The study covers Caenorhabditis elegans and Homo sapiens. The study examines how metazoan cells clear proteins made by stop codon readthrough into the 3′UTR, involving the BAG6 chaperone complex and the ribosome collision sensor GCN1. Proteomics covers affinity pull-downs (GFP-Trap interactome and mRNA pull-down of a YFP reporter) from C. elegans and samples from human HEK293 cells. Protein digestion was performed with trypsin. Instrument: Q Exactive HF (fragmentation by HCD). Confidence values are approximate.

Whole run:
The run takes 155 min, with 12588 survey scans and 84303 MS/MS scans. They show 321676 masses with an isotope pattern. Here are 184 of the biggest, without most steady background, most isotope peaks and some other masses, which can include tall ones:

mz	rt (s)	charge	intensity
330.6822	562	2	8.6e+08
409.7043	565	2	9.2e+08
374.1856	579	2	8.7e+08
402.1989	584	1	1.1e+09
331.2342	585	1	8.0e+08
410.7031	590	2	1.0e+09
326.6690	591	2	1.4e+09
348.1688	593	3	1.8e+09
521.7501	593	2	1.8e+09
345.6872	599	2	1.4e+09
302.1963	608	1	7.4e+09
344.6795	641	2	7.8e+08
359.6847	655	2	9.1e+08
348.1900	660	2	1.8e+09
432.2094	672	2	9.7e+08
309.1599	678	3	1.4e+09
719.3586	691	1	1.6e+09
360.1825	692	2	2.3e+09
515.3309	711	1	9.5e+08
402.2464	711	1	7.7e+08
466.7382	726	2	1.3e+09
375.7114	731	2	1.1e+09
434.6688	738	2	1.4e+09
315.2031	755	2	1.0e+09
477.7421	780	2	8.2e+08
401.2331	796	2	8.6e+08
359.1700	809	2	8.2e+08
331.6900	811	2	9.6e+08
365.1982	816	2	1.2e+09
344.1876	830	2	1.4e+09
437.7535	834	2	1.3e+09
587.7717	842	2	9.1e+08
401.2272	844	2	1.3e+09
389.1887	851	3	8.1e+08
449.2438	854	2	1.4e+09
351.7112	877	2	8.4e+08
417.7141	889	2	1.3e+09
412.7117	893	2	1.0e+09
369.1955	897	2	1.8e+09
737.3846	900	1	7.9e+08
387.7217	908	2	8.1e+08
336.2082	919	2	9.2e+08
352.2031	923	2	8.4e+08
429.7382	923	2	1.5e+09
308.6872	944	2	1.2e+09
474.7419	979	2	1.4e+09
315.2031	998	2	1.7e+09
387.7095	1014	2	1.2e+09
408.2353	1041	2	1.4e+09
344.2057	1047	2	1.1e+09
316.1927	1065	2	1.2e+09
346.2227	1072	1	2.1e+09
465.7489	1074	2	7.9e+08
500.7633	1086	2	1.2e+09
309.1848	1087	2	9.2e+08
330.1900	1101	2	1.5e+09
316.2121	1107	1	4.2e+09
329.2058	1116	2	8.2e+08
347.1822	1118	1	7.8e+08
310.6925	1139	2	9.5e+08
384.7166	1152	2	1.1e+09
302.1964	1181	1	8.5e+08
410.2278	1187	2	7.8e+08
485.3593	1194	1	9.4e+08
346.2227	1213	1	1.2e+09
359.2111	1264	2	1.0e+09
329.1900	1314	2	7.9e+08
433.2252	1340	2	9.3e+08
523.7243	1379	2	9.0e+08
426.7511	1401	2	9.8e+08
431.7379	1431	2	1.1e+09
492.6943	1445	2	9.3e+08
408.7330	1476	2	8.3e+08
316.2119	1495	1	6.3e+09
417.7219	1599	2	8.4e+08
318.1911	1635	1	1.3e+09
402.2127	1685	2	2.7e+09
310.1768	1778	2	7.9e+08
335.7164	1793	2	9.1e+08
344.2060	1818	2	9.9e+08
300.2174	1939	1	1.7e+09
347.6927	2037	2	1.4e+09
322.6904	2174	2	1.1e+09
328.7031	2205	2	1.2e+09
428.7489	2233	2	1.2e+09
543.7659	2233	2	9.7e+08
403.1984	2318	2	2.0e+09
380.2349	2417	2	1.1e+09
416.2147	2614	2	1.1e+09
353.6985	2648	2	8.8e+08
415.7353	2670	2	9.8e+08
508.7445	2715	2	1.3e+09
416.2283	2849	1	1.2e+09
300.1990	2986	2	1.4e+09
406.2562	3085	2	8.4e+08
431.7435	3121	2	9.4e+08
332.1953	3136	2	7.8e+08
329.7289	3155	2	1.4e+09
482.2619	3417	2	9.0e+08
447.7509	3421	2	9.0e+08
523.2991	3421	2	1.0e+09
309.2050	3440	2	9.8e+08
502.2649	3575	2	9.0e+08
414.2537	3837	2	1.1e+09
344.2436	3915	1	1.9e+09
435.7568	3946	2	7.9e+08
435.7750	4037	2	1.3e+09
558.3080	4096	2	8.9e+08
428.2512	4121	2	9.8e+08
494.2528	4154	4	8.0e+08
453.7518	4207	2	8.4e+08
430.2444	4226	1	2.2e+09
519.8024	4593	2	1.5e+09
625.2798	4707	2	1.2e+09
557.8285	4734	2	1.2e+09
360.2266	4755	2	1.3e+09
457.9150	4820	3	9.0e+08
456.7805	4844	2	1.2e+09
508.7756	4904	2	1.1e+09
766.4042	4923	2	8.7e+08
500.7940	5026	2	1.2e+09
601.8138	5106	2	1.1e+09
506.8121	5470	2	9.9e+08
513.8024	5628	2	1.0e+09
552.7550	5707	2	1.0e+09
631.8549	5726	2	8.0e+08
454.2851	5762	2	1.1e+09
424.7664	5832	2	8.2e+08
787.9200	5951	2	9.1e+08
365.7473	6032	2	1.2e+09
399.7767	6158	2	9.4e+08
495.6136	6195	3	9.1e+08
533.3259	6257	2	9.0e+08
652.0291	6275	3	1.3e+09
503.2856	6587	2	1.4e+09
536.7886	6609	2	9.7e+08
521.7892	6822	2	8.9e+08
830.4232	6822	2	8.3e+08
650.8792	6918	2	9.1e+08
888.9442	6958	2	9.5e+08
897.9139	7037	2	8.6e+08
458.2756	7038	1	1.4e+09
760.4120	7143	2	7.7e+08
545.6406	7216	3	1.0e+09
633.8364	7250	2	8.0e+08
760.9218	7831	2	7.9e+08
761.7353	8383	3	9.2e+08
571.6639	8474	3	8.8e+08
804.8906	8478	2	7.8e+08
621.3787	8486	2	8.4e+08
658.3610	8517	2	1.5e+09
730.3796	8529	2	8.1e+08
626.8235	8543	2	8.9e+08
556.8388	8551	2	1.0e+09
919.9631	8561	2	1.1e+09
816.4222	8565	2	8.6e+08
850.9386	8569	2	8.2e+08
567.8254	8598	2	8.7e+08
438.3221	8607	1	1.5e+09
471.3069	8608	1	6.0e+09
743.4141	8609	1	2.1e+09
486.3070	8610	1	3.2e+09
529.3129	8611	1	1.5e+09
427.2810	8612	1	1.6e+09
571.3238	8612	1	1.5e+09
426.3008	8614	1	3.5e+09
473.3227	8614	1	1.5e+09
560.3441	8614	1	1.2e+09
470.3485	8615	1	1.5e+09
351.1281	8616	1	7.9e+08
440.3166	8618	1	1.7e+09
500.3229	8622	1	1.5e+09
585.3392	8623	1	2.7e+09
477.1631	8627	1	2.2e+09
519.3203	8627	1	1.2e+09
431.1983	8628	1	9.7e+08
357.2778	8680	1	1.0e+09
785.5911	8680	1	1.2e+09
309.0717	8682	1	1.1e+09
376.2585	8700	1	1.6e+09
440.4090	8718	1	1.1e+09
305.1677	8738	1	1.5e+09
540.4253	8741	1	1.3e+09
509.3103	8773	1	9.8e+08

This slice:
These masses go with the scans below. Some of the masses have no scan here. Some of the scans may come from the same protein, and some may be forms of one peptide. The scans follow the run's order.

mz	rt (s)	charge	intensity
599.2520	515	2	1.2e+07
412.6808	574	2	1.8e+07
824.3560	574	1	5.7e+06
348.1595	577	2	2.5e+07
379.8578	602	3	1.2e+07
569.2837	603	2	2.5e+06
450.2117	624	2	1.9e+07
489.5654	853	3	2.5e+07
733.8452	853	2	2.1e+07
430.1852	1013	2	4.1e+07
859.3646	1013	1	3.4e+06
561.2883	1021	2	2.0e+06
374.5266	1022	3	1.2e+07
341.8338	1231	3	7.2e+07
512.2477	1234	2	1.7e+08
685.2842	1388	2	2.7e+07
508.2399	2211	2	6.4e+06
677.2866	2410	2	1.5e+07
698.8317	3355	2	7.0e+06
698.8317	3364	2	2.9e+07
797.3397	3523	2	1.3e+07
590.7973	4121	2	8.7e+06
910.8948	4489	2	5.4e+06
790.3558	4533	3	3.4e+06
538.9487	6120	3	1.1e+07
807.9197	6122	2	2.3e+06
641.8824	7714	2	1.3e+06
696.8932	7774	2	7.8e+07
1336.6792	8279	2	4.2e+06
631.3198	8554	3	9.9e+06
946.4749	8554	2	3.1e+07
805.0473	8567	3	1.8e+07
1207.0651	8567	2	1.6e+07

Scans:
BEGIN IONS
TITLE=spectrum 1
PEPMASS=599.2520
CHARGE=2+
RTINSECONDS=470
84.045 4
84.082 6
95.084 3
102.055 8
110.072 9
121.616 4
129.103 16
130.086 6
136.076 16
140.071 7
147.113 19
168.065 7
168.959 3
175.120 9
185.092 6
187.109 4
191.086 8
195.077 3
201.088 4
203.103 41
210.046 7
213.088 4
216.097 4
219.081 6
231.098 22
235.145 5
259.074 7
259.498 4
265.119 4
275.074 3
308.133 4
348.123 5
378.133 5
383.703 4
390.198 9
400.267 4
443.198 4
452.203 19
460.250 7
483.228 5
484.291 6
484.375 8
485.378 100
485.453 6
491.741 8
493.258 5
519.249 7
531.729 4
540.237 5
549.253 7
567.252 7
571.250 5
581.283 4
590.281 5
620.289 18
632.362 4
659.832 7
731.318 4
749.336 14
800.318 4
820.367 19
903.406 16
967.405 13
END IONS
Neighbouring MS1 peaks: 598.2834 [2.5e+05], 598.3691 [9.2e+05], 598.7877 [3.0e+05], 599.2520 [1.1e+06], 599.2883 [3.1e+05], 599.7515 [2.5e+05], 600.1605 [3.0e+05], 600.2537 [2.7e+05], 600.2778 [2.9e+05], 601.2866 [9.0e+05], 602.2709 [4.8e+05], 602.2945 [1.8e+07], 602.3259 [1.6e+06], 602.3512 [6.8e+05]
Best candidate: TEM[Oxidation]AETENEK
Confidence in the match: high
Protein: Calcium-transporting ATPase (sca-1, G5EEK8)
Matched peaks: imm(E-H2O) at 84.045, imm(K-NH3) at 84.082, imm(E) at 102.055, y1-H2O at 129.103, y1-NH3 at 130.086, y1 at 147.113, a2 at 203.103, b2-H2O at 213.088, b2 at 231.098, EM[Oxidation]A internal at 348.123, b3 at 378.133, y3 at 390.198, p-CH4SO++ at 567.252, y5 at 620.289, y6-H2O at 731.318, y6 at 749.336, y7 at 820.367, y8-CH4SO at 903.406, y8 at 967.405

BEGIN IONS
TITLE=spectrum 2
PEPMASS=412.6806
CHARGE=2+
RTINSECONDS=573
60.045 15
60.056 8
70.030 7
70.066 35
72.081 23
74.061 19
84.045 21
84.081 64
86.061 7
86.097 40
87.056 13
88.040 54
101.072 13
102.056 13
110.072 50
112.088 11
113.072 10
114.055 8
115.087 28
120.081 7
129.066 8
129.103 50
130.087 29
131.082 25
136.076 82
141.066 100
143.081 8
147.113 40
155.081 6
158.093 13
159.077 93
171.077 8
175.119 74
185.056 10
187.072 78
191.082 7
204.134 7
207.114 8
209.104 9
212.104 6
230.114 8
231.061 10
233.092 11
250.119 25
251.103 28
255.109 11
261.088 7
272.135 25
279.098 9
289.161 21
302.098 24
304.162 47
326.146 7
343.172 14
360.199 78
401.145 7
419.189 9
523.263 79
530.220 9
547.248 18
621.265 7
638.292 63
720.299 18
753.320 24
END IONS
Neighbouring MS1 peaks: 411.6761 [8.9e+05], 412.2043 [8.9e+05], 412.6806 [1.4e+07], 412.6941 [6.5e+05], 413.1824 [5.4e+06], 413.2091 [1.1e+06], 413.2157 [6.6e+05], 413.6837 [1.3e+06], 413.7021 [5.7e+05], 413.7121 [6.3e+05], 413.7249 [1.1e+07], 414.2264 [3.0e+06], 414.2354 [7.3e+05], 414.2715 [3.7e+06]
Best candidate: ADDYANR
Confidence in the match: high
Protein: Uncharacterized protein (C46G7.2, O02141)
Matched peaks: imm(N) at 87.056, imm(D) at 88.040, imm(R-NH3) at 112.088, imm(Y) at 136.076, y1-NH3 at 158.093, a2 at 159.077, y1 at 175.119, b2 at 187.072, DD internal at 231.061, DY-CO internal at 251.103, y2-NH3 at 272.135, DY internal at 279.098, y2 at 289.161, b3 at 302.098, y3-NH3 at 343.172, y3 at 360.199, y4 at 523.263, y5-NH3 at 621.265, y5 at 638.292, y6 at 753.320

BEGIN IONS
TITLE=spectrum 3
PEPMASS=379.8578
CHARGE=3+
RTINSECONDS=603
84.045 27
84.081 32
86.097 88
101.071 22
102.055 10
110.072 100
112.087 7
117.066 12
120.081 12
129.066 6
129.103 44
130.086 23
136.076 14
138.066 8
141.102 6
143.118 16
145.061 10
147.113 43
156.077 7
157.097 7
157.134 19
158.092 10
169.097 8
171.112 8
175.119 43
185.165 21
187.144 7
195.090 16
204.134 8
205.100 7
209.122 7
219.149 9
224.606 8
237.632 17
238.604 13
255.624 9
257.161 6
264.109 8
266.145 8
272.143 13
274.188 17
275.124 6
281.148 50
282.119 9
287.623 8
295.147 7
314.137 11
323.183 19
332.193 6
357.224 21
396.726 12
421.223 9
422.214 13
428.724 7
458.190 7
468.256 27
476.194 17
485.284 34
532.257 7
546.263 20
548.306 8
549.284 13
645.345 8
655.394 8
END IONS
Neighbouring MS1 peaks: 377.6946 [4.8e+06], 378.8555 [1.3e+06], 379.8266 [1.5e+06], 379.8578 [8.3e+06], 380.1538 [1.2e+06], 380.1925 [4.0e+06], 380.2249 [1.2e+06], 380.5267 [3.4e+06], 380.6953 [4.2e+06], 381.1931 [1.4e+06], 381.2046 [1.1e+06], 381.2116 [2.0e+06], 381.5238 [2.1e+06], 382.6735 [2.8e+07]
Best candidate: SGHHGIQM[Oxidation]VR
Confidence in the match: high
Protein: Calcium-transporting ATPase (sca-1, G5EEK8)
Matched peaks: imm(Q-NH3) at 84.045, imm(L/I) at 86.097, imm(Q) at 101.071, imm(H) at 110.072, imm(R-NH3) at 112.087, a2 at 117.066, b2 at 145.061, y1-NH3 at 158.092, y1 at 175.119, b5++ at 238.604, y2-NH3 at 257.161, b3-H2O at 264.109, y2 at 274.188, b3 at 282.119, b6++ at 295.147, y3-CH4SO at 357.224, y7-CH4SO++ at 396.726, y3 at 421.223, y7++ at 428.724, b5-H2O at 458.190, y4-CH4SO at 485.284, y4-NH3 at 532.257, y4 at 549.284, y5-NH3 at 645.345, y6-CH4SO at 655.394

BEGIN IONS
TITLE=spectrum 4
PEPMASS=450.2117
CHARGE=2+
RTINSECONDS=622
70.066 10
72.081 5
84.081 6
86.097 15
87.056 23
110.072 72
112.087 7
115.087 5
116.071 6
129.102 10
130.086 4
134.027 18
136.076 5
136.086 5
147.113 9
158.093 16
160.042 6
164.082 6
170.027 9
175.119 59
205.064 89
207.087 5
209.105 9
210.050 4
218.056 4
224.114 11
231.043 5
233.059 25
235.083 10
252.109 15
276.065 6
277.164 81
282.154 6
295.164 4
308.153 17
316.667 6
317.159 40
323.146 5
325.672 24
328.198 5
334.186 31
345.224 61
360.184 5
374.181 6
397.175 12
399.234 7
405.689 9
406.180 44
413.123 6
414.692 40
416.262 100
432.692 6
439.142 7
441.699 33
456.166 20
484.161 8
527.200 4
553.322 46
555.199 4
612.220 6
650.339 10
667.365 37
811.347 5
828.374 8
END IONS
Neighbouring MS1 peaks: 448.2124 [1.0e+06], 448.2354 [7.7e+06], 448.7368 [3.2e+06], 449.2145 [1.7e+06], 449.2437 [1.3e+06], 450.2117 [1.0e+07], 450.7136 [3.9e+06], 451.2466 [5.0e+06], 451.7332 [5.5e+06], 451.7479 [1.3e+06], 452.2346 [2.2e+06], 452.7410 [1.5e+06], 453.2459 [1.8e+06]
Best candidate: no reliable match

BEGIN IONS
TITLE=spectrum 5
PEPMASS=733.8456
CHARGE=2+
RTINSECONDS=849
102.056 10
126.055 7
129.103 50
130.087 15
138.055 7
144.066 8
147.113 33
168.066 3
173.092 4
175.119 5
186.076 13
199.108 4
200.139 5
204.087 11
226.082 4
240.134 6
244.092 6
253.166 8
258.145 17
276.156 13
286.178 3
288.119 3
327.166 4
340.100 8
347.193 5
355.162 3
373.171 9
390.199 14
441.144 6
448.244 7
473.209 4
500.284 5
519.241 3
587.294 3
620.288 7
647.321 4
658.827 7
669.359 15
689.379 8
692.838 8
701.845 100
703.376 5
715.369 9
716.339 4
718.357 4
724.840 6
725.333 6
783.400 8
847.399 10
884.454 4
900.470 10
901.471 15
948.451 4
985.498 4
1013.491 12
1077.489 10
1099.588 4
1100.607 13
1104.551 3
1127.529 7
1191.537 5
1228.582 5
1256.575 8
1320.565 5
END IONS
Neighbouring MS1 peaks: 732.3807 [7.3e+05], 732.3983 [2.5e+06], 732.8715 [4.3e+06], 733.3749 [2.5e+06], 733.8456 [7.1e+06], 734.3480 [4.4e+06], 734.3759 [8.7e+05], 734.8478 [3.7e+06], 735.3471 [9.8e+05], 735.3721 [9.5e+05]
Relative to scan 1, the neutral mass is about 269.19 Da heavier. The peaks in common include that scan's y1, y3 and y5. Moved by the same mass: scan 1's b2 to 500.284 (b4 here), b3 to 647.321 (b5 here).
Best candidate: IRTEM[Oxidation]AETENEK
Confidence in the match: high
Protein: Calcium-transporting ATPase (sca-1, G5EEK8)
Matched peaks: imm(E) at 102.056, y1-H2O at 129.103, y1-NH3 at 130.087, y1 at 147.113, b2-NH3 at 253.166, y2-H2O at 258.145, y2 at 276.156, y3-NH3 at 373.171, y3 at 390.199, b4 at 500.284, y4 at 519.241, y5 at 620.288, b5 at 647.321, p-CH4SO++ at 701.845, b6 at 718.357, p-H2O++ at 724.840, p-NH3++ at 725.333, b7-CH4SO at 783.400, b7 at 847.399, b8-CH4SO at 884.454, b8 at 948.451, b9-CH4SO at 1013.491, b9 at 1077.489, b10-CH4SO at 1127.529, b10 at 1191.537, b11-CH4SO at 1256.575, b11 at 1320.565

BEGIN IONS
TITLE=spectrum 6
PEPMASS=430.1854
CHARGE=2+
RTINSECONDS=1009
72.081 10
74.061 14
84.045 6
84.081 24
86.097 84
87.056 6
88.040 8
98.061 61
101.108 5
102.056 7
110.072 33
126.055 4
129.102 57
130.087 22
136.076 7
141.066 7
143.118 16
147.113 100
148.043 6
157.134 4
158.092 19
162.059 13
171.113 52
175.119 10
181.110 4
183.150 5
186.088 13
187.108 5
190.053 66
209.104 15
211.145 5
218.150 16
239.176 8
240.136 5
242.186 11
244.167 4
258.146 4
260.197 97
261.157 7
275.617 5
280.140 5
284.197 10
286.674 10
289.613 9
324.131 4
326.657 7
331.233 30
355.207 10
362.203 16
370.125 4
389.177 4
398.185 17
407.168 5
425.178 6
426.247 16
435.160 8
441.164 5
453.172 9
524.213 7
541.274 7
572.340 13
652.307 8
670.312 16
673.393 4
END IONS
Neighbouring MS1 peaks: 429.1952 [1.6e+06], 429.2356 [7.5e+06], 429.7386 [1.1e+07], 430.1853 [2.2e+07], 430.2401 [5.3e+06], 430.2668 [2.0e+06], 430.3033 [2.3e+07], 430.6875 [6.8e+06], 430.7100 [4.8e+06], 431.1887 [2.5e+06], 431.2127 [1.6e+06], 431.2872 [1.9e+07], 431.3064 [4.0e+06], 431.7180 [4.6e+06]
Best candidate: [Acetyl]-M[Oxidation]EDAHAK
Confidence in the match: high
Protein: Calcium-transporting ATPase (sca-1, G5EEK8)
Matched peaks: imm(E-H2O) at 84.045, imm(K-NH3) at 84.081, imm(D) at 88.040, imm(K) at 101.108, imm(E) at 102.056, imm(H) at 110.072, y1-H2O at 129.102, y1-NH3 at 130.087, y1 at 147.113, a1 at 162.059, b1 at 190.053, y2 at 218.150, AHA internal at 280.140, DAH internal at 324.131, y6-H2O++ at 326.657, y3 at 355.207, b3-CH4SO at 370.125, p-CH4SO++ at 398.185, y4 at 426.247, b4-CH4SO at 441.164, EDAH internal at 453.172, y5 at 541.274, y6-H2O at 652.307, y6 at 670.312

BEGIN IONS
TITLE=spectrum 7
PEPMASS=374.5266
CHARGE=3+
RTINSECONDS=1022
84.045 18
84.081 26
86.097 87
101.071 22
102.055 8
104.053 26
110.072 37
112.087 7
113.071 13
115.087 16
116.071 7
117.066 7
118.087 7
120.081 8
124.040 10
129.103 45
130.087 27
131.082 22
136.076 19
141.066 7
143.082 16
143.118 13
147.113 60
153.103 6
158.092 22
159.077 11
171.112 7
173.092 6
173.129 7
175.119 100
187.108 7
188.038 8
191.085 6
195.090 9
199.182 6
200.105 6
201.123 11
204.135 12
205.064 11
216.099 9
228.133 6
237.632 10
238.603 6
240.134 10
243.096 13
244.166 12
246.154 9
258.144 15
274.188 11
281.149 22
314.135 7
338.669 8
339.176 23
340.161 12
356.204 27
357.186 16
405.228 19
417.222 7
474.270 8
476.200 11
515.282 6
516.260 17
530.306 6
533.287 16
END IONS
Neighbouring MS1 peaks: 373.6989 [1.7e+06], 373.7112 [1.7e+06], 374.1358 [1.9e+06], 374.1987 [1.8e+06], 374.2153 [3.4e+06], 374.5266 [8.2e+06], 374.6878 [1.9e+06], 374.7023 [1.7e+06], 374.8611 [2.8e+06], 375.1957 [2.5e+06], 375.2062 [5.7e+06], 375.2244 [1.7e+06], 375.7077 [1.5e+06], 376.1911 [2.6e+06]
Compared with scan 3, the neutral mass is about 15.99 Da lighter. Recurring here: scan 3's b5++, y1 and y2. Shifted by that mass: that scan's y3 to 405.228, y4 to 533.287.
Best candidate: SGHHGIQMVR
Confidence in the match: high
Protein: Calcium-transporting ATPase (sca-1, G5EEK8)
Matched peaks: imm(Q-NH3) at 84.045, imm(L/I) at 86.097, imm(Q) at 101.071, imm(M) at 104.053, imm(H) at 110.072, imm(R-NH3) at 112.087, a2 at 117.066, y1-NH3 at 158.092, y1 at 175.119, b5++ at 238.603, y2 at 274.188, y3 at 405.228, b5 at 476.200, y4-NH3 at 516.260, y4 at 533.287

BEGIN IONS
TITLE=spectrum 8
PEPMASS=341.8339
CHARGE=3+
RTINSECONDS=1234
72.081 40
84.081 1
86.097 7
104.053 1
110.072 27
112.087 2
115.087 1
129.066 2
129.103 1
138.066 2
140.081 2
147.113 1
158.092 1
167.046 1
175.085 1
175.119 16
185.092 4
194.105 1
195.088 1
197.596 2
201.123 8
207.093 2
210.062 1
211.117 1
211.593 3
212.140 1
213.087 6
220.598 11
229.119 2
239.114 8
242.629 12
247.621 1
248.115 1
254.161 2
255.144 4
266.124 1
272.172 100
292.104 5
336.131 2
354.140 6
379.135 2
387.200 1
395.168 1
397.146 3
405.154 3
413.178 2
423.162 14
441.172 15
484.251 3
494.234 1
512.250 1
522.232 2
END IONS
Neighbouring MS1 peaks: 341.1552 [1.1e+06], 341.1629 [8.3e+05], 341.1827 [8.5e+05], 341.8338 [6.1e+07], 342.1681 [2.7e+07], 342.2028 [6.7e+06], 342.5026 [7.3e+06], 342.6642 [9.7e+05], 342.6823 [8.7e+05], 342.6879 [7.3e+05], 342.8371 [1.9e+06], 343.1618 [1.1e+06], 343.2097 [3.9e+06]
Best candidate: HTDSVPDPR
Confidence in the match: high
Protein: Calcium-transporting ATPase (sca-1, G5EEK8)
Matched peaks: imm(V) at 72.081, imm(H) at 110.072, imm(R-NH3) at 112.087, y1-NH3 at 158.092, y1 at 175.119, PD-CO internal at 185.092, y3++ at 194.105, a2 at 211.117, PD internal at 213.087, b2 at 239.114, y4++ at 242.629, y2-H2O at 254.161, y2-NH3 at 255.144, y2 at 272.172, b3-H2O at 336.131, b3 at 354.140, y3 at 387.200, a4 at 413.178, b4-H2O at 423.162, b4 at 441.172, y4 at 484.251, p++ at 512.250, b5-H2O at 522.232

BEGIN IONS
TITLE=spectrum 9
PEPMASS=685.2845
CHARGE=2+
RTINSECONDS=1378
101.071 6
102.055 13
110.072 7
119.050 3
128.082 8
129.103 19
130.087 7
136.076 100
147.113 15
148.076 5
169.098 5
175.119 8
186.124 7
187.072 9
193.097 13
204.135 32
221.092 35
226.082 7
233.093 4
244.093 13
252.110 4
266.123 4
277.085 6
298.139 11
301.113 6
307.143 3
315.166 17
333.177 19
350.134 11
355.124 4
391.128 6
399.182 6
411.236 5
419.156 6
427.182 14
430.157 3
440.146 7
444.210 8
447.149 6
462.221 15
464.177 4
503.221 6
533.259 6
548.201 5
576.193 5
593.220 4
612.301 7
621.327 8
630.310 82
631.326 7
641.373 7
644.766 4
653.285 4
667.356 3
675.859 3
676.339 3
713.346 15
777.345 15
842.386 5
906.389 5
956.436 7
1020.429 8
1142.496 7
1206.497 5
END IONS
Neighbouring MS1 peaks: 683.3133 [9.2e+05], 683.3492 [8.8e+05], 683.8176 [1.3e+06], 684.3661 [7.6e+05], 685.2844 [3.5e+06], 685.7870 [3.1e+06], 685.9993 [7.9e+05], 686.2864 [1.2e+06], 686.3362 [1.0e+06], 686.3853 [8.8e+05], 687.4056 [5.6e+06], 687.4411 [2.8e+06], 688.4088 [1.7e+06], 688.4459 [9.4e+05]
Best candidate: YGENEM[Oxidation]PAEEGK
Confidence in the match: high
Protein: Calcium-transporting ATPase (sca-1, G5EEK8)
Matched peaks: imm(E) at 102.055, y1-H2O at 129.103, y1-NH3 at 130.087, imm(Y) at 136.076, y1 at 147.113, PA internal at 169.098, y2-H2O at 186.124, GE internal at 187.072, a2 at 193.097, y2 at 204.135, b2 at 221.092, EN-H2O internal at 226.082, EN internal at 244.093, EM[Oxidation] internal at 277.085, PAE internal at 298.139, GEN internal at 301.113, y6-NH3++ at 307.143, y3-H2O at 315.166, y3 at 333.177, b3 at 350.134, NEM[Oxidation] internal at 391.128, PAEE internal at 427.182, GENE internal at 430.157, y4-H2O at 444.210, b4-NH3 at 447.149, y4 at 462.221, b4 at 464.177, y5 at 533.259, b5-NH3 at 576.193, b5 at 593.220, y6-H2O at 612.301, y6 at 630.310, p-CH4SO++ at 653.285, y7-CH4SO at 713.346, y7 at 777.345, y8-CH4SO at 842.386, y8 at 906.389, y9-CH4SO at 956.436, y9 at 1020.429, y11-CH4SO at 1142.496, y11 at 1206.497

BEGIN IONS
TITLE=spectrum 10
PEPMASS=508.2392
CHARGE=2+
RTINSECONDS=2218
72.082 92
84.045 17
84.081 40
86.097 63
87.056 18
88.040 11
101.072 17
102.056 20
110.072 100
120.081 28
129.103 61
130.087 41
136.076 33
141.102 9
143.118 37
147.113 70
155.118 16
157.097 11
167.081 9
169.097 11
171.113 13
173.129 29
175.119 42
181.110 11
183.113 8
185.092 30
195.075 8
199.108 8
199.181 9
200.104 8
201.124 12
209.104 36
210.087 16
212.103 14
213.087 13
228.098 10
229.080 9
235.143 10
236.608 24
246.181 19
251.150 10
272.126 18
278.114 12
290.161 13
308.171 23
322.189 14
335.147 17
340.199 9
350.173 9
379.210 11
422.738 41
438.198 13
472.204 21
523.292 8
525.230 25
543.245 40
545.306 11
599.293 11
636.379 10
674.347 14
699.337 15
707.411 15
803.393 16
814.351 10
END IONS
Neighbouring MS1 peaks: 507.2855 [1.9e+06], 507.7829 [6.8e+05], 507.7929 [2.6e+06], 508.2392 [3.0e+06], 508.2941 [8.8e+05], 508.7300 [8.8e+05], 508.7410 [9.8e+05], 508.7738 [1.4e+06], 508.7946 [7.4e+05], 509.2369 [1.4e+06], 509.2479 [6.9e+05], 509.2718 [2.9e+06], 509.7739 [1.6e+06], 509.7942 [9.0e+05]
Best candidate: DPEEELQR
Confidence in the match: medium
Protein: Structural maintenance of chromosomes protein 4 (smc-4, Q20060), if the peptide is right
Matched peaks: imm(E-H2O) at 84.045, imm(L/I) at 86.097, a1 at 88.040, imm(Q) at 101.072, imm(E) at 102.056, y1 at 175.119, a2 at 185.092, b2-H2O at 195.075, b2 at 213.087, y4 at 545.306, y5 at 674.347, y6 at 803.393

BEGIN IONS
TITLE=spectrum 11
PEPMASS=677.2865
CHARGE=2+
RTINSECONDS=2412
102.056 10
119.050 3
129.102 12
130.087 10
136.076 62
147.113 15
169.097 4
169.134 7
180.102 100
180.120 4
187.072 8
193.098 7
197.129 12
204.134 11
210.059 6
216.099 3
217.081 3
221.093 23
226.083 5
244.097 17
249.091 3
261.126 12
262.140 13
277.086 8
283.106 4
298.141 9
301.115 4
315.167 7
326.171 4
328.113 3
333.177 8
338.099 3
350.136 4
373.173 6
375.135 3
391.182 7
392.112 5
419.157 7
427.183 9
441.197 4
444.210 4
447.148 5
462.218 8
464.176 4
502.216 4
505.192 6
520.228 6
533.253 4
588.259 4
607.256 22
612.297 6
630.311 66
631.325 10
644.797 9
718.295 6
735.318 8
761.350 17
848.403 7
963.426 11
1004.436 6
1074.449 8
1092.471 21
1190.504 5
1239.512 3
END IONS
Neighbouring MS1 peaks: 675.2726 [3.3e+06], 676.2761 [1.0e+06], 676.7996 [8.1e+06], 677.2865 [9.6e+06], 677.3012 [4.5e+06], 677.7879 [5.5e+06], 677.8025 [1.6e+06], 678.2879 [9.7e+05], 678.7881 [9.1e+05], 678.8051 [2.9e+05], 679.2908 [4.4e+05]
Compared with scan 9, this peptide measures about 16.00 Da lighter. Recurring here: scan 9's b3, b4, y1, y2, y3, y4, y5 and y6. Moved by the same mass: that scan's y7 to 761.350, y9 to 1004.436, y11 to 1190.504.
Best candidate: YGENEMPAEEGK
Confidence in the match: high
Protein: Calcium-transporting ATPase (sca-1, G5EEK8)
Matched peaks: imm(E) at 102.056, y1-H2O at 129.102, y1-NH3 at 130.087, imm(Y) at 136.076, y1 at 147.113, a2 at 193.098, y2 at 204.134, b2 at 221.093, PAE internal at 298.141, GEN internal at 301.115, y3-H2O at 315.167, y3 at 333.177, b3 at 350.136, NEM internal at 375.135, PAEE internal at 427.183, y4-H2O at 444.210, b4-NH3 at 447.148, y4 at 462.218, b4 at 464.176, y5 at 533.253, y6-H2O at 612.297, y6 at 630.311, y7 at 761.350, y9 at 1004.436, y11 at 1190.504
Probably co-isolated: LM[Oxidation]EDLQSEEDK (2+), giving b2 at 261.126, y2 at 262.140, y3 at 391.182, b4 at 505.192, y4 at 520.228, y5 at 607.256, y6 at 735.318, y7 at 848.403, y8 at 963.426, y9 at 1092.471, y10 at 1239.512

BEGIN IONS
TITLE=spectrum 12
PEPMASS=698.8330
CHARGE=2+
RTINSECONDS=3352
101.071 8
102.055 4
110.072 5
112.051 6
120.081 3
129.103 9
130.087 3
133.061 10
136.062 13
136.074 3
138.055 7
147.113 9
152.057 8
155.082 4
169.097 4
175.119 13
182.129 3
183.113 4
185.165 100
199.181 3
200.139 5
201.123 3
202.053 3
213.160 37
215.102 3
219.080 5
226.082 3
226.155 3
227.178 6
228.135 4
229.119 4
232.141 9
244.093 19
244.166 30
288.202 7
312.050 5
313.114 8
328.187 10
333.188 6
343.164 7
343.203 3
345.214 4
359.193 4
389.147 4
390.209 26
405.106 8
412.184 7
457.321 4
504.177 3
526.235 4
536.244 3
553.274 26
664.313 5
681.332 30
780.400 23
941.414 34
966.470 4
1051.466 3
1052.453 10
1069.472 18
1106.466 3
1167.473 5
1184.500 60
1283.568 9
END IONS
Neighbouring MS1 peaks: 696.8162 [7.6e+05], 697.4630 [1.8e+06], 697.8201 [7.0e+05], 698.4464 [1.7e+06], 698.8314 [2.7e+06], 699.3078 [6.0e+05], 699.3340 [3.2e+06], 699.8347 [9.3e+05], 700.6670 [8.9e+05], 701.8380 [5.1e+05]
Best candidate: IVDQ[Deamidated]C[Carbamidomethyl]VQYGTGR
Confidence in the match: fairly high
Protein: Calcium-transporting ATPase (sca-1, G5EEK8)
Matched peaks: imm(Q) at 101.071, imm(Y) at 136.074, y1 at 175.119, a2 at 185.165, VQ-CO internal at 200.139, b2 at 213.160, VD internal at 215.102, VQ internal at 228.135, y2 at 232.141, b3 at 328.187, y3 at 333.188, Q[Deamidated]C[Carbamidomethyl]V internal at 389.147, y4 at 390.209, DQ[Deamidated]C[Carbamidomethyl] internal at 405.106, VDQ[Deamidated]C[Carbamidomethyl] internal at 504.177, y9-H2O++ at 526.235, y5-NH3 at 536.244, y5 at 553.274, y6 at 681.332, y7 at 780.400, y9-H2O at 1051.466, y9-NH3 at 1052.453, y9 at 1069.472, y10-NH3 at 1167.473, y10 at 1184.500, y11 at 1283.568

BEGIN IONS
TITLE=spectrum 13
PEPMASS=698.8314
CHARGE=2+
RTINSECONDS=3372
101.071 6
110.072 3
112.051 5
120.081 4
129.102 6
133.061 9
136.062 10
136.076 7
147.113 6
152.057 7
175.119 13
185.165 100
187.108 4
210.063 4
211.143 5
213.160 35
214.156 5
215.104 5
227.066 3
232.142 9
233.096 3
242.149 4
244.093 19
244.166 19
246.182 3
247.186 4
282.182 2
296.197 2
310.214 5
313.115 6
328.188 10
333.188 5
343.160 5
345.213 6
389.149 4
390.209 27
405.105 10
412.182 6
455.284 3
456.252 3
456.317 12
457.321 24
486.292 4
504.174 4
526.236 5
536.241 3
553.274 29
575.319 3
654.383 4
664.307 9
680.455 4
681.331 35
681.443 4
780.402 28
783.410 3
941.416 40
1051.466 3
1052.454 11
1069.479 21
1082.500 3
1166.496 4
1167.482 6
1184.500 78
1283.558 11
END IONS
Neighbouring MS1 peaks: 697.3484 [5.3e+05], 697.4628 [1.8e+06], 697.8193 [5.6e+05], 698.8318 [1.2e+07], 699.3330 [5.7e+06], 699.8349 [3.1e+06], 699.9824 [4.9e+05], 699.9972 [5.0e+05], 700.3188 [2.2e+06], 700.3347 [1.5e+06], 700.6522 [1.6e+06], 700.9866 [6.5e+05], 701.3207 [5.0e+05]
The same precursor as scan 12 and at about the same time. Recurring here: scan 12's y3, y4, y5, y6, y7, y9, y10 and y11.
Best candidate: IVDQ[Deamidated]C[Carbamidomethyl]VQYGTGR
Confidence in the match: low
Runners-up: IVDQC[Carbamidomethyl]VQ[Deamidated]YGTGR (very low)
The fragments leave the site open.
Protein: Calcium-transporting ATPase (sca-1, G5EEK8), if the peptide is right
Matched peaks (first sequence): imm(Q) at 101.071, imm(Y) at 136.076, y1 at 175.119, a2 at 185.165, VD-CO internal at 187.108, b2 at 213.160, VD internal at 215.104, y2 at 232.142, b3 at 328.188, y3 at 333.188, Q[Deamidated]C[Carbamidomethyl]V internal at 389.149, y4 at 390.209, DQ[Deamidated]C[Carbamidomethyl] internal at 405.105, VDQ[Deamidated]C[Carbamidomethyl] internal at 504.174, y9-H2O++ at 526.236, y5-NH3 at 536.241, y5 at 553.274, y6-NH3 at 664.307, y6 at 681.331, y7 at 780.402, y9-H2O at 1051.466, y9-NH3 at 1052.454, y9 at 1069.479, y10-H2O at 1166.496, y10-NH3 at 1167.482, y10 at 1184.500, y11 at 1283.558

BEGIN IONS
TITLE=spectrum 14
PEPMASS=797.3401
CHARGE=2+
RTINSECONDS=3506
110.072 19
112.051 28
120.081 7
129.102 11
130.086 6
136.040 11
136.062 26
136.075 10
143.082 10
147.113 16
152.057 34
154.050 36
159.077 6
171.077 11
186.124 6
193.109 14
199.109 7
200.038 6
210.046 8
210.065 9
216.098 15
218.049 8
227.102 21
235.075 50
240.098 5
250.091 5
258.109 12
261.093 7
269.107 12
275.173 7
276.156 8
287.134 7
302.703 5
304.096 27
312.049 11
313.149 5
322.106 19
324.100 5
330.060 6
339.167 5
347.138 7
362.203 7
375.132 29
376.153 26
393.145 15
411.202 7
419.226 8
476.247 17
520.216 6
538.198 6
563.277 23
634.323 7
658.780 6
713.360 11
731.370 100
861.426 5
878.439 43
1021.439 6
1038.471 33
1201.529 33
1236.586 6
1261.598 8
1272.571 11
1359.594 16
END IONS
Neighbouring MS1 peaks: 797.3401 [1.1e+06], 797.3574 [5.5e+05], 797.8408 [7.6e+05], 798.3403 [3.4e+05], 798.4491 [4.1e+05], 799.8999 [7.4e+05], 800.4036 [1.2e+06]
Best candidate: SM[Oxidation]SAYC[Carbamidomethyl]FPASGGSGAK
Confidence in the match: high
Protein: Calcium-transporting ATPase (sca-1, G5EEK8)
Matched peaks: imm(F) at 120.081, y1-H2O at 129.102, y1-NH3 at 130.086, imm(Y) at 136.075, y1 at 147.113, SA internal at 159.077, b2-CH4SO at 171.077, ASG internal at 216.098, b2 at 235.075, b3-CH4SO at 258.109, y3 at 275.173, b3-H2O at 304.096, PASG internal at 313.149, b3 at 322.106, YC[Carbamidomethyl] internal at 324.100, y4 at 362.203, b4-H2O at 375.132, b4 at 393.145, y5 at 419.226, y6 at 476.247, b5-H2O at 538.198, y7 at 563.277, y8 at 634.323, y9-H2O at 713.360, y9 at 731.370, y10 at 878.439, y11-NH3 at 1021.439, y11 at 1038.471, y12 at 1201.529, y13 at 1272.571, y14 at 1359.594

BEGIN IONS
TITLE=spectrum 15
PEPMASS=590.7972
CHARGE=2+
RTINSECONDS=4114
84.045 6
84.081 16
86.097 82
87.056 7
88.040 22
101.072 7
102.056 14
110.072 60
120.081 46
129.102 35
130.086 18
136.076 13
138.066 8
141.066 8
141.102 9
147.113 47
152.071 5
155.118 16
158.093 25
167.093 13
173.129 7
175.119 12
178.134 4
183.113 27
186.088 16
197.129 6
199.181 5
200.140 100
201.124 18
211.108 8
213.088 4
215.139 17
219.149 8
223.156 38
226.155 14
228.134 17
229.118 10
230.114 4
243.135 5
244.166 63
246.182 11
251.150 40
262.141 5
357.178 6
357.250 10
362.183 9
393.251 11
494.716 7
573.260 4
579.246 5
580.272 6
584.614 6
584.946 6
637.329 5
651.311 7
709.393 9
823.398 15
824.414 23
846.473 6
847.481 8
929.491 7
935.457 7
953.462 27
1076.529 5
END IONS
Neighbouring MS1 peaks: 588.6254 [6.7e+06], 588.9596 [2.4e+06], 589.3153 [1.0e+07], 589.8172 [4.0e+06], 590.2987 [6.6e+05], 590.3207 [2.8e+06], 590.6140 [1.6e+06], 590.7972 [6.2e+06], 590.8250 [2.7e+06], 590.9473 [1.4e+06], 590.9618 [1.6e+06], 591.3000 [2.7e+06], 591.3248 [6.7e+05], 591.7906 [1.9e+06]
Best candidate: NLEDSTQFVK
Confidence in the match: high
Protein: Calcium-transporting ATPase (sca-1, G5EEK8)
Matched peaks: imm(E-H2O) at 84.045, imm(K-NH3) at 84.081, imm(L/I) at 86.097, a1 at 87.056, imm(D) at 88.040, imm(Q) at 101.072, imm(E) at 102.056, imm(F) at 120.081, y1-H2O at 129.102, y1-NH3 at 130.086, y1 at 147.113, a2 at 200.140, b2-NH3 at 211.108, b2 at 228.134, y2 at 246.182, b3 at 357.178, y3 at 393.251, y6 at 709.393, y7 at 824.414, y8-H2O at 935.457, y8 at 953.462

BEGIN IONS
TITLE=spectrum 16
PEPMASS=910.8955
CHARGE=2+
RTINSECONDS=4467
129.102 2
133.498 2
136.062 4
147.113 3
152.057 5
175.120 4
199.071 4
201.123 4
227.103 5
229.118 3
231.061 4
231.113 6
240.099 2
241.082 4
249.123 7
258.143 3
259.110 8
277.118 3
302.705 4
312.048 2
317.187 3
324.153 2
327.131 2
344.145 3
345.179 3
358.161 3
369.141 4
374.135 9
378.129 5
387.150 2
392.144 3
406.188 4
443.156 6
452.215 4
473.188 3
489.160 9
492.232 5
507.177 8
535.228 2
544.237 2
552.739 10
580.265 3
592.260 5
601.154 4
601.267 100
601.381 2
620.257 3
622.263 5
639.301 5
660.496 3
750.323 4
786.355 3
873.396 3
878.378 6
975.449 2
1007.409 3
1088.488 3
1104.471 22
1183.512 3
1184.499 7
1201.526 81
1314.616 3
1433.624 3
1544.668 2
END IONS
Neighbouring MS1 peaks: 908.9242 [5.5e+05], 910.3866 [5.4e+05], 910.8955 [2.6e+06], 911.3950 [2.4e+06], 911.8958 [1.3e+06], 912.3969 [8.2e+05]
Best candidate: EFDDLPPEQQSEAC[Carbamidomethyl]R
Confidence in the match: high
Protein: Calcium-transporting ATPase (sca-1, G5EEK8)
Matched peaks: y1 at 175.120, DL-CO internal at 201.123, PE internal at 227.103, DL internal at 229.118, DD internal at 231.061, a2 at 249.123, b2-H2O at 259.110, b2 at 277.118, PPE internal at 324.153, DDL internal at 344.145, b3-H2O at 374.135, FDD internal at 378.129, b3 at 392.144, y3 at 406.188, PPEQ internal at 452.215, b4-H2O at 489.160, b4 at 507.177, y4 at 535.228, y9-NH3++ at 544.237, y9++ at 552.739, y10-H2O++ at 592.260, y10++ at 601.267, b5 at 620.257, y5 at 622.263, y6 at 750.323, y7 at 878.378, y8 at 1007.409, y9 at 1104.471, y10-H2O at 1183.512, y10-NH3 at 1184.499, y10 at 1201.526, y11 at 1314.616, y13 at 1544.668

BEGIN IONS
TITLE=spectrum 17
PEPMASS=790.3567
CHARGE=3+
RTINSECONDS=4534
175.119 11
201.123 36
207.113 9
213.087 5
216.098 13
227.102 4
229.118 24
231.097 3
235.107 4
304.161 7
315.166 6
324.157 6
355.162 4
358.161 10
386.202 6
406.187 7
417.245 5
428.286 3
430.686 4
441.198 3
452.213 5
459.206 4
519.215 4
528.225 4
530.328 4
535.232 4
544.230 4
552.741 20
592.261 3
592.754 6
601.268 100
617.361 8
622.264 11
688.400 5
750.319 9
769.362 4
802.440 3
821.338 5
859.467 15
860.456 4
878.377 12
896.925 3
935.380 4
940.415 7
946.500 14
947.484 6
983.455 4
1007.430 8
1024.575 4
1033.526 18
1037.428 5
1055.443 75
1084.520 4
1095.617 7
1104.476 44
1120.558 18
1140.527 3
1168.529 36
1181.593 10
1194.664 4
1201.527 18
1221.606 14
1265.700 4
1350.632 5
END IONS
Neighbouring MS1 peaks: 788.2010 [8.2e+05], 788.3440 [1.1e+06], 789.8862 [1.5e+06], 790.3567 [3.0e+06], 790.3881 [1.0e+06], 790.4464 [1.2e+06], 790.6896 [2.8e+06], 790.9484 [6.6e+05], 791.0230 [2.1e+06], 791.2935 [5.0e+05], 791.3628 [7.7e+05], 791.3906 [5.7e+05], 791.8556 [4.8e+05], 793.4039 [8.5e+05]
Compared with scan 16, this peptide measures about 548.27 Da heavier. The peaks in common include scan 16's y5, y6, y7, y8, y9, y9++, y10 and y10++. Shifted by that mass: that scan's b3 to 940.415 (b8 here), b4 to 1055.443 (b9 here), b5 to 1168.529 (b10 here).
Best candidate: AYTGREFDDLPPEQQSEAC[Carbamidomethyl]R
Confidence in the match: high
Protein: Calcium-transporting ATPase (sca-1, G5EEK8)
Matched peaks: y1 at 175.119, a2 at 207.113, QS internal at 216.098, PE internal at 227.102, b2 at 235.107, PPE internal at 324.157, PEQ internal at 355.162, y3 at 406.187, y7-H2O++ at 430.686, DDLP internal at 441.198, PPEQ internal at 452.213, b9-H2O++ at 519.215, b9++ at 528.225, y4 at 535.232, y9-NH3++ at 544.230, y9++ at 552.741, y10-H2O++ at 592.261, y10-NH3++ at 592.754, y10++ at 601.268, y5 at 622.264, y6 at 750.319, y7 at 878.377, b8 at 940.415, y8 at 1007.430, b9-H2O at 1037.428, b9 at 1055.443, y9 at 1104.476, a10 at 1140.527, b10 at 1168.529, y10 at 1201.527
Probably co-isolated: DLETSSSGNASLIER (2+), giving b2 at 229.118, y2 at 304.161, b3 at 358.161, y3 at 417.245, b4 at 459.206, y4 at 530.328, y5 at 617.361, y6 at 688.400, y7 at 802.440, y8 at 859.467, y9 at 946.500, y10 at 1033.526, y11 at 1120.558, y12 at 1221.606

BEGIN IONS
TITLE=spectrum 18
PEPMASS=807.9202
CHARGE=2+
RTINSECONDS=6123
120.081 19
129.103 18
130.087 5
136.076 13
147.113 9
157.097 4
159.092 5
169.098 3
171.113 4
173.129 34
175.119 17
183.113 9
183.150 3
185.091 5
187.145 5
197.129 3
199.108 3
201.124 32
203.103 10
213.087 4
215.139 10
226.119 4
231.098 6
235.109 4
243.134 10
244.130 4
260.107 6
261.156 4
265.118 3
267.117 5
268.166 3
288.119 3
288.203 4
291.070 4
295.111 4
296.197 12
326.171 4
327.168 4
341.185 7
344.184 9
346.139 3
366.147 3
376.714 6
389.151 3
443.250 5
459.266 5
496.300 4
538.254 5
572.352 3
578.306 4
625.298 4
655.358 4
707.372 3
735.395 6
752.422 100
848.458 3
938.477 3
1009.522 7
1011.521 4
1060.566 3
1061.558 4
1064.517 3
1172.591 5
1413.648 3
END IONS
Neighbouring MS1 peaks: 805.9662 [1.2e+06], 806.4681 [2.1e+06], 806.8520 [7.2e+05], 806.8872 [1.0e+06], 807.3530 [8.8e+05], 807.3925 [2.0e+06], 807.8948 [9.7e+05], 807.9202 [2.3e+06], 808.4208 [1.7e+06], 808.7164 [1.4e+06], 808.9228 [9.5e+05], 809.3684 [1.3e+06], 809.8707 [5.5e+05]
Best candidate: VTLEYAADPPHFVR
Confidence in the match: high
Protein: RNA polymerase-associated protein LEO1 (leo-1, Q17431)
Matched peaks: imm(F) at 120.081, imm(Y) at 136.076, a2 at 173.129, y1 at 175.119, b2-H2O at 183.113, DP-CO internal at 185.091, TL-CO internal at 187.145, TL-H2O internal at 197.129, b2 at 201.124, DP internal at 213.087, TL internal at 215.139, YA internal at 235.109, LE internal at 243.134, b3-H2O at 296.197, TLE-H2O internal at 326.171, TLE internal at 344.184, b4 at 443.250, PPHFV internal at 578.306, y6-NH3 at 735.395, y6 at 752.422, y8 at 938.477, y9 at 1009.522, y10 at 1172.591

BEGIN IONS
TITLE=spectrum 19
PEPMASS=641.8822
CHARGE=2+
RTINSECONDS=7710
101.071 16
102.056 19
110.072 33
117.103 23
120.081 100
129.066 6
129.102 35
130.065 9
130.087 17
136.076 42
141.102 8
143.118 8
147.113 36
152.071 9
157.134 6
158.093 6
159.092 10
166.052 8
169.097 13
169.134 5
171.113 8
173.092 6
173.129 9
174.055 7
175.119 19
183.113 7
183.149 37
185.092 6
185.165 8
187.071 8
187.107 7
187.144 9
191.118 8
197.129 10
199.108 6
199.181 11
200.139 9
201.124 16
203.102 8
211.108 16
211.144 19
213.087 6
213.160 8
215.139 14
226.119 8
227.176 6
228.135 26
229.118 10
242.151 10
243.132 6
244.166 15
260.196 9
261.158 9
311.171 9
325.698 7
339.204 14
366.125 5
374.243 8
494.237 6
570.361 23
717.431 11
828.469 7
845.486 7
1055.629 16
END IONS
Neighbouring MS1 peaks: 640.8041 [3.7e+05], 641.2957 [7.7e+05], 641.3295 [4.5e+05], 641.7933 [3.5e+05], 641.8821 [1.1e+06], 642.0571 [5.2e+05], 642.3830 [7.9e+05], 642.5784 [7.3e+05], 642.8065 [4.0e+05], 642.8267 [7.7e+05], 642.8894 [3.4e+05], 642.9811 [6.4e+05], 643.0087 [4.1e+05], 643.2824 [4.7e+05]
Best candidate: VQPIQFPVNIK
Confidence in the match: high
Protein: G domain-containing protein (noa-1, O18196)
Matched peaks: imm(Q) at 101.071, imm(F) at 120.081, y1-H2O at 129.102, y1-NH3 at 130.087, y1 at 147.113, a2 at 200.139, b2-NH3 at 211.108, b2 at 228.135, y2 at 260.196, PVN internal at 311.171, QPI internal at 339.204, y3 at 374.243, y5 at 570.361, y6 at 717.431, y7-NH3 at 828.469, y7 at 845.486, y9 at 1055.629

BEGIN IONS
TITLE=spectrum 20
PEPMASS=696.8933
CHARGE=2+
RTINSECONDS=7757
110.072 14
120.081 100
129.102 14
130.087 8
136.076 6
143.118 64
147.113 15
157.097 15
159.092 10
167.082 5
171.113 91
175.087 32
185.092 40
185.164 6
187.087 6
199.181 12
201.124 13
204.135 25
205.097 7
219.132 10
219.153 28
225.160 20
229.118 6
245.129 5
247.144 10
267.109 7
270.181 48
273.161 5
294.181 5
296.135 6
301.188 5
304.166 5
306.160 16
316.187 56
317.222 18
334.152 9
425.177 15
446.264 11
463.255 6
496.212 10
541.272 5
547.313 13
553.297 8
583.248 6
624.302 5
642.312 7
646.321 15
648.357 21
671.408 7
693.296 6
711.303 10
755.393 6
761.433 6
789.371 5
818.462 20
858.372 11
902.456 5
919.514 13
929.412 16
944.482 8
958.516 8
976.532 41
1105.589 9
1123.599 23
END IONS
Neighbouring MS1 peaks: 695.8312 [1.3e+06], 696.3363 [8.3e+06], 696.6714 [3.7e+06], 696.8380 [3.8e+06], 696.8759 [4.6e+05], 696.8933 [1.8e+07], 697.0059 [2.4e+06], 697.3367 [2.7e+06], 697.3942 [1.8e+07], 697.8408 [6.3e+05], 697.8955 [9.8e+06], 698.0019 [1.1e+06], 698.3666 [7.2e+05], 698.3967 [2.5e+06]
Best candidate: GIVFGTGLTTEIGK
Confidence in the match: high
Protein: Calcium-transporting ATPase (sca-1, G5EEK8)
Matched peaks: imm(F) at 120.081, y1-H2O at 129.102, y1-NH3 at 130.087, a2 at 143.118, y1 at 147.113, b2 at 171.113, y2 at 204.135, FG internal at 205.097, VF internal at 247.144, b3 at 270.181, VFG internal at 304.166, LTT internal at 316.187, y3 at 317.222, y4 at 446.264, y5 at 547.313, y11-H2O++ at 553.297, y6 at 648.357, y7 at 761.433, y8 at 818.462, y9 at 919.514, y10-H2O at 958.516, y10 at 976.532, y11-H2O at 1105.589, y11 at 1123.599

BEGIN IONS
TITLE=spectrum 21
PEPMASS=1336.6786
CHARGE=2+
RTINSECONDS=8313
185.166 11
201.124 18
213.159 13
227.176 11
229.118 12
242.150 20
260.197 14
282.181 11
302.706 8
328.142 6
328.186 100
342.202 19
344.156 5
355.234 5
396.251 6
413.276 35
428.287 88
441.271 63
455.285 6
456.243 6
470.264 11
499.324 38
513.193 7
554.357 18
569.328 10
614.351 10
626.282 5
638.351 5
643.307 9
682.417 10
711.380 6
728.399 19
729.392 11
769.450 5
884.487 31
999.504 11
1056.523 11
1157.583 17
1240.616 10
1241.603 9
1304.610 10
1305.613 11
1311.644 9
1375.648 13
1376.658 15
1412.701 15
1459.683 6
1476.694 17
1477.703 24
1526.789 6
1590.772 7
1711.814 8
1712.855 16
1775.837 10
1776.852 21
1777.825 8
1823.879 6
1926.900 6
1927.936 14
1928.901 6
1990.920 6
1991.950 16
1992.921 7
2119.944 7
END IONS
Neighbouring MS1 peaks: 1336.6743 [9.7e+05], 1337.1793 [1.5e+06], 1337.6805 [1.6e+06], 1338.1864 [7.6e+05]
Best candidate: IVDILQSQGEITAM[Oxidation]TGDGVNDAPALK
Confidence in the match: high
Protein: Calcium-transporting ATPase (sca-1, G5EEK8)
Matched peaks: a2 at 185.166, DI-CO internal at 201.124, b2 at 213.159, IL internal at 227.176, DI internal at 229.118, LQ internal at 242.150, y2 at 260.197, PAL internal at 282.181, b3 at 328.186, DIL internal at 342.202, QSQ internal at 344.156, ILQ internal at 355.234, a4 at 413.276, y4 at 428.287, b4 at 441.271, DILQ internal at 470.264, y5 at 499.324, b5 at 554.357, y6 at 614.351, b6 at 682.417, y7-NH3 at 711.380, y7 at 728.399, b7 at 769.450, y9 at 884.487, y10 at 999.504, y11 at 1056.523, y12 at 1157.583, y13-CH4SO at 1240.616, y13 at 1304.610, y13 iso1 at 1305.613, y14 at 1375.648, y14 iso1 at 1376.658, y15-CH4SO at 1412.701, y15-NH3 at 1459.683, y15 at 1476.694, y15 iso1 at 1477.703, y18 at 1775.837, b19-NH3 at 1927.936, y20 at 1990.920

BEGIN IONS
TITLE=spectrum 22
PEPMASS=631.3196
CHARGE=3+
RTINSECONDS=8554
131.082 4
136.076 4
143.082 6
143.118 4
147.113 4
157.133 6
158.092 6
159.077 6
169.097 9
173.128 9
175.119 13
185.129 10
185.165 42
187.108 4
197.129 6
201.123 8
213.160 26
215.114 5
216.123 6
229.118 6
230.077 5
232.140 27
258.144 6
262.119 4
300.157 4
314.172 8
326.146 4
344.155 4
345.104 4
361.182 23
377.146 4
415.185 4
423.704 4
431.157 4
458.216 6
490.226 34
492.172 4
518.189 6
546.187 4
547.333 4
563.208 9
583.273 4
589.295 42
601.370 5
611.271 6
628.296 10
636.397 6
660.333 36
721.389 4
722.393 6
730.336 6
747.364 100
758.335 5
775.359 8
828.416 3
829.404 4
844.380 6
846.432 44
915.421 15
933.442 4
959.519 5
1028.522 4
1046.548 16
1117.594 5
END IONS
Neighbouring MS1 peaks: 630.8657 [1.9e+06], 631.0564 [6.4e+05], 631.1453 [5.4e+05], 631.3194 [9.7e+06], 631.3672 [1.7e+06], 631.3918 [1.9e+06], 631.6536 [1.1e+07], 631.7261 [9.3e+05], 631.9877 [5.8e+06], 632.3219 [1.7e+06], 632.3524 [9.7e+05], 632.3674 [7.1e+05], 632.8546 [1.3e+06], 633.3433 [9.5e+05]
Best candidate: VLADDNFASIVSAVEEGR
Confidence in the match: high
Protein: Calcium-transporting ATPase (sca-1, G5EEK8)
Matched peaks: AS-CO internal at 131.082, LA-CO internal at 157.133, y1-NH3 at 158.092, AS internal at 159.077, VS-H2O internal at 169.097, SI-CO internal at 173.128, y1 at 175.119, LA internal at 185.129, a2 at 185.165, VS internal at 187.108, SI internal at 201.123, b2 at 213.160, y2-NH3 at 215.114, VE internal at 229.118, DN internal at 230.077, y2 at 232.140, VSA internal at 258.144, NF internal at 262.119, LAD internal at 300.157, y3-NH3 at 344.155, DDN internal at 345.104, y3 at 361.182, DNF internal at 377.146, LADD internal at 415.185, y4 at 490.226, DDNF internal at 492.172, y5 at 589.295, b6-NH3 at 611.271, b6 at 628.296, y6 at 660.333, y7-NH3 at 730.336, y7 at 747.364, b7-NH3 at 758.335, b7 at 775.359, y8-H2O at 828.416, y8-NH3 at 829.404, y8 at 846.432, b9-H2O at 915.421, y9 at 959.519, y10 at 1046.548, y11 at 1117.594

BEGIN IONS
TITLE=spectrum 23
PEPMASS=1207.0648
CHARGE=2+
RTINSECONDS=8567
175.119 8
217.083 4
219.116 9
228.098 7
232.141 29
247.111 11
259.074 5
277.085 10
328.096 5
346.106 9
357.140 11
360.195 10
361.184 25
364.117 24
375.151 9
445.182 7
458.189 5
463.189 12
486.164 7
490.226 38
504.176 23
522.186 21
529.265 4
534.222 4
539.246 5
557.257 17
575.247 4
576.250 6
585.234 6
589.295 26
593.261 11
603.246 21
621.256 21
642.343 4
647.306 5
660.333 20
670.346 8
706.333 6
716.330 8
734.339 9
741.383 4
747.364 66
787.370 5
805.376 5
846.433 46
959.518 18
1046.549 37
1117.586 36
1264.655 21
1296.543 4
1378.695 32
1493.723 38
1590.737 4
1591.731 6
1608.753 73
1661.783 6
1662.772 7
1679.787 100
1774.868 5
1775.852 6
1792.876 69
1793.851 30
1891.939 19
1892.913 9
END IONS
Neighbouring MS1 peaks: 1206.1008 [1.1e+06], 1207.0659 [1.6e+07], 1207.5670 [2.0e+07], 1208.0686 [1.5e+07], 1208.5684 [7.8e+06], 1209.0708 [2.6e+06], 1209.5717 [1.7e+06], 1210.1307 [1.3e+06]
Relative to scan 22, the neutral mass is about 521.18 Da heavier. Recurring here: that scan's y4, y5, y6, y7, y8, y9, y10 and y11. Shifted by that mass: that scan's b2 to 734.339 (b7 here), b7 to 1296.543 (b12 here).
Best candidate: SASEM[Oxidation]VLADDNFASIVSAVEEGR
Confidence in the match: high
Protein: Calcium-transporting ATPase (sca-1, G5EEK8)
Matched peaks: y1 at 175.119, SE internal at 217.083, M[Oxidation]V-CO internal at 219.116, b3-H2O at 228.098, y2 at 232.141, M[Oxidation]V internal at 247.111, EM[Oxidation]-H2O internal at 259.074, EM[Oxidation] internal at 277.085, SEM[Oxidation]-H2O internal at 346.106, b4-H2O at 357.140, M[Oxidation]VL internal at 360.195, y3 at 361.184, SEM[Oxidation] internal at 364.117, b4 at 375.151, b5-CH4SO at 458.189, SEM[Oxidation]V internal at 463.189, y4 at 490.226, b5-H2O at 504.176, b5 at 522.186, b6-CH4SO at 557.257, y5 at 589.295, a6 at 593.261, b6-H2O at 603.246, b6 at 621.256, y6 at 660.333, b7-CH4SO at 670.346, b7-H2O at 716.330, b7 at 734.339, b8-CH4SO at 741.383, y7 at 747.364, b8-H2O at 787.370, b8 at 805.376, y8 at 846.433, y9 at 959.518, y10 at 1046.549, y11 at 1117.586, y12 at 1264.655, b12 at 1296.543, y13 at 1378.695, y14 at 1493.723, y15-H2O at 1590.737, y15-NH3 at 1591.731, y15 at 1608.753, y16-H2O at 1661.783, y16-NH3 at 1662.772, y16 at 1679.787, y17-H2O at 1774.868, y17-NH3 at 1775.852, y17 at 1792.876, y18 at 1891.939

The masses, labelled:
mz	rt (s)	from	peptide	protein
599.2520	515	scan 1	TEM[Oxidation]AETENEK	sca-1
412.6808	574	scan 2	ADDYANR	C46G7.2
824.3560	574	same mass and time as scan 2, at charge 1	ADDYANR	C46G7.2
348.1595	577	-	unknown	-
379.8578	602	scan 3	SGHHGIQM[Oxidation]VR	sca-1
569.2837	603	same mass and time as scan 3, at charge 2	SGHHGIQM[Oxidation]VR	sca-1
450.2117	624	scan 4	unknown	-
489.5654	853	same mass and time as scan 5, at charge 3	IRTEM[Oxidation]AETENEK	sca-1
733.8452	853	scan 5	IRTEM[Oxidation]AETENEK	sca-1
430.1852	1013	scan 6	[Acetyl]-M[Oxidation]EDAHAK	sca-1
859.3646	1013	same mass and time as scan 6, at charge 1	[Acetyl]-M[Oxidation]EDAHAK	sca-1
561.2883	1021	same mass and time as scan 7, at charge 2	SGHHGIQMVR	sca-1
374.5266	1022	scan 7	SGHHGIQMVR	sca-1
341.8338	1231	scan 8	HTDSVPDPR	sca-1
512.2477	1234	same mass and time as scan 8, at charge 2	HTDSVPDPR	sca-1
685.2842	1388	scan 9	YGENEM[Oxidation]PAEEGK	sca-1
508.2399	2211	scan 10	DPEEELQR (uncertain)	smc-4, if the peptide is right
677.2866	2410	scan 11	YGENEMPAEEGK	sca-1
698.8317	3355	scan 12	IVDQ[Deamidated]C[Carbamidomethyl]VQYGTGR	sca-1
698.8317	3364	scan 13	IVDQ[Deamidated]C[Carbamidomethyl]VQYGTGR (uncertain)	sca-1, if the peptide is right
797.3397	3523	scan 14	SM[Oxidation]SAYC[Carbamidomethyl]FPASGGSGAK	sca-1
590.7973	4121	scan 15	NLEDSTQFVK	sca-1
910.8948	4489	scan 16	EFDDLPPEQQSEAC[Carbamidomethyl]R	sca-1
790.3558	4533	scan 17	AYTGREFDDLPPEQQSEAC[Carbamidomethyl]R	sca-1
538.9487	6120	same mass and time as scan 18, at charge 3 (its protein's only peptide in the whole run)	VTLEYAADPPHFVR	leo-1 (rests on one peptide)
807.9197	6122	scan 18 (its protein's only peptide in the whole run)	VTLEYAADPPHFVR	leo-1 (rests on one peptide)
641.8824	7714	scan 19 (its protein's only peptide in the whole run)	VQPIQFPVNIK	noa-1 (rests on one peptide)
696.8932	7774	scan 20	GIVFGTGLTTEIGK	sca-1
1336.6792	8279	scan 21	IVDILQSQGEITAM[Oxidation]TGDGVNDAPALK	sca-1
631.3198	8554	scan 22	VLADDNFASIVSAVEEGR	sca-1
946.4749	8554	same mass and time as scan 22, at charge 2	VLADDNFASIVSAVEEGR	sca-1
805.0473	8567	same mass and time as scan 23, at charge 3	SASEM[Oxidation]VLADDNFASIVSAVEEGR	sca-1
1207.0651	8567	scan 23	SASEM[Oxidation]VLADDNFASIVSAVEEGR	sca-1

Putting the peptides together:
- Scans 1, 3, 5, 6, 7, 8, 9, 11, 12, 14, 15, 16, 17, 20, 21, 22 and 23: 15 peptides of Calcium-transporting ATPase (sca-1, G5EEK8). These scans cover residues 1-7, 35-46, 134-143, 192-200, 223-248, 497-512, 546-557, 578-587, 653-672, 688-713 and 730-752 of its 1059 residues. Scan 13 may belong here too.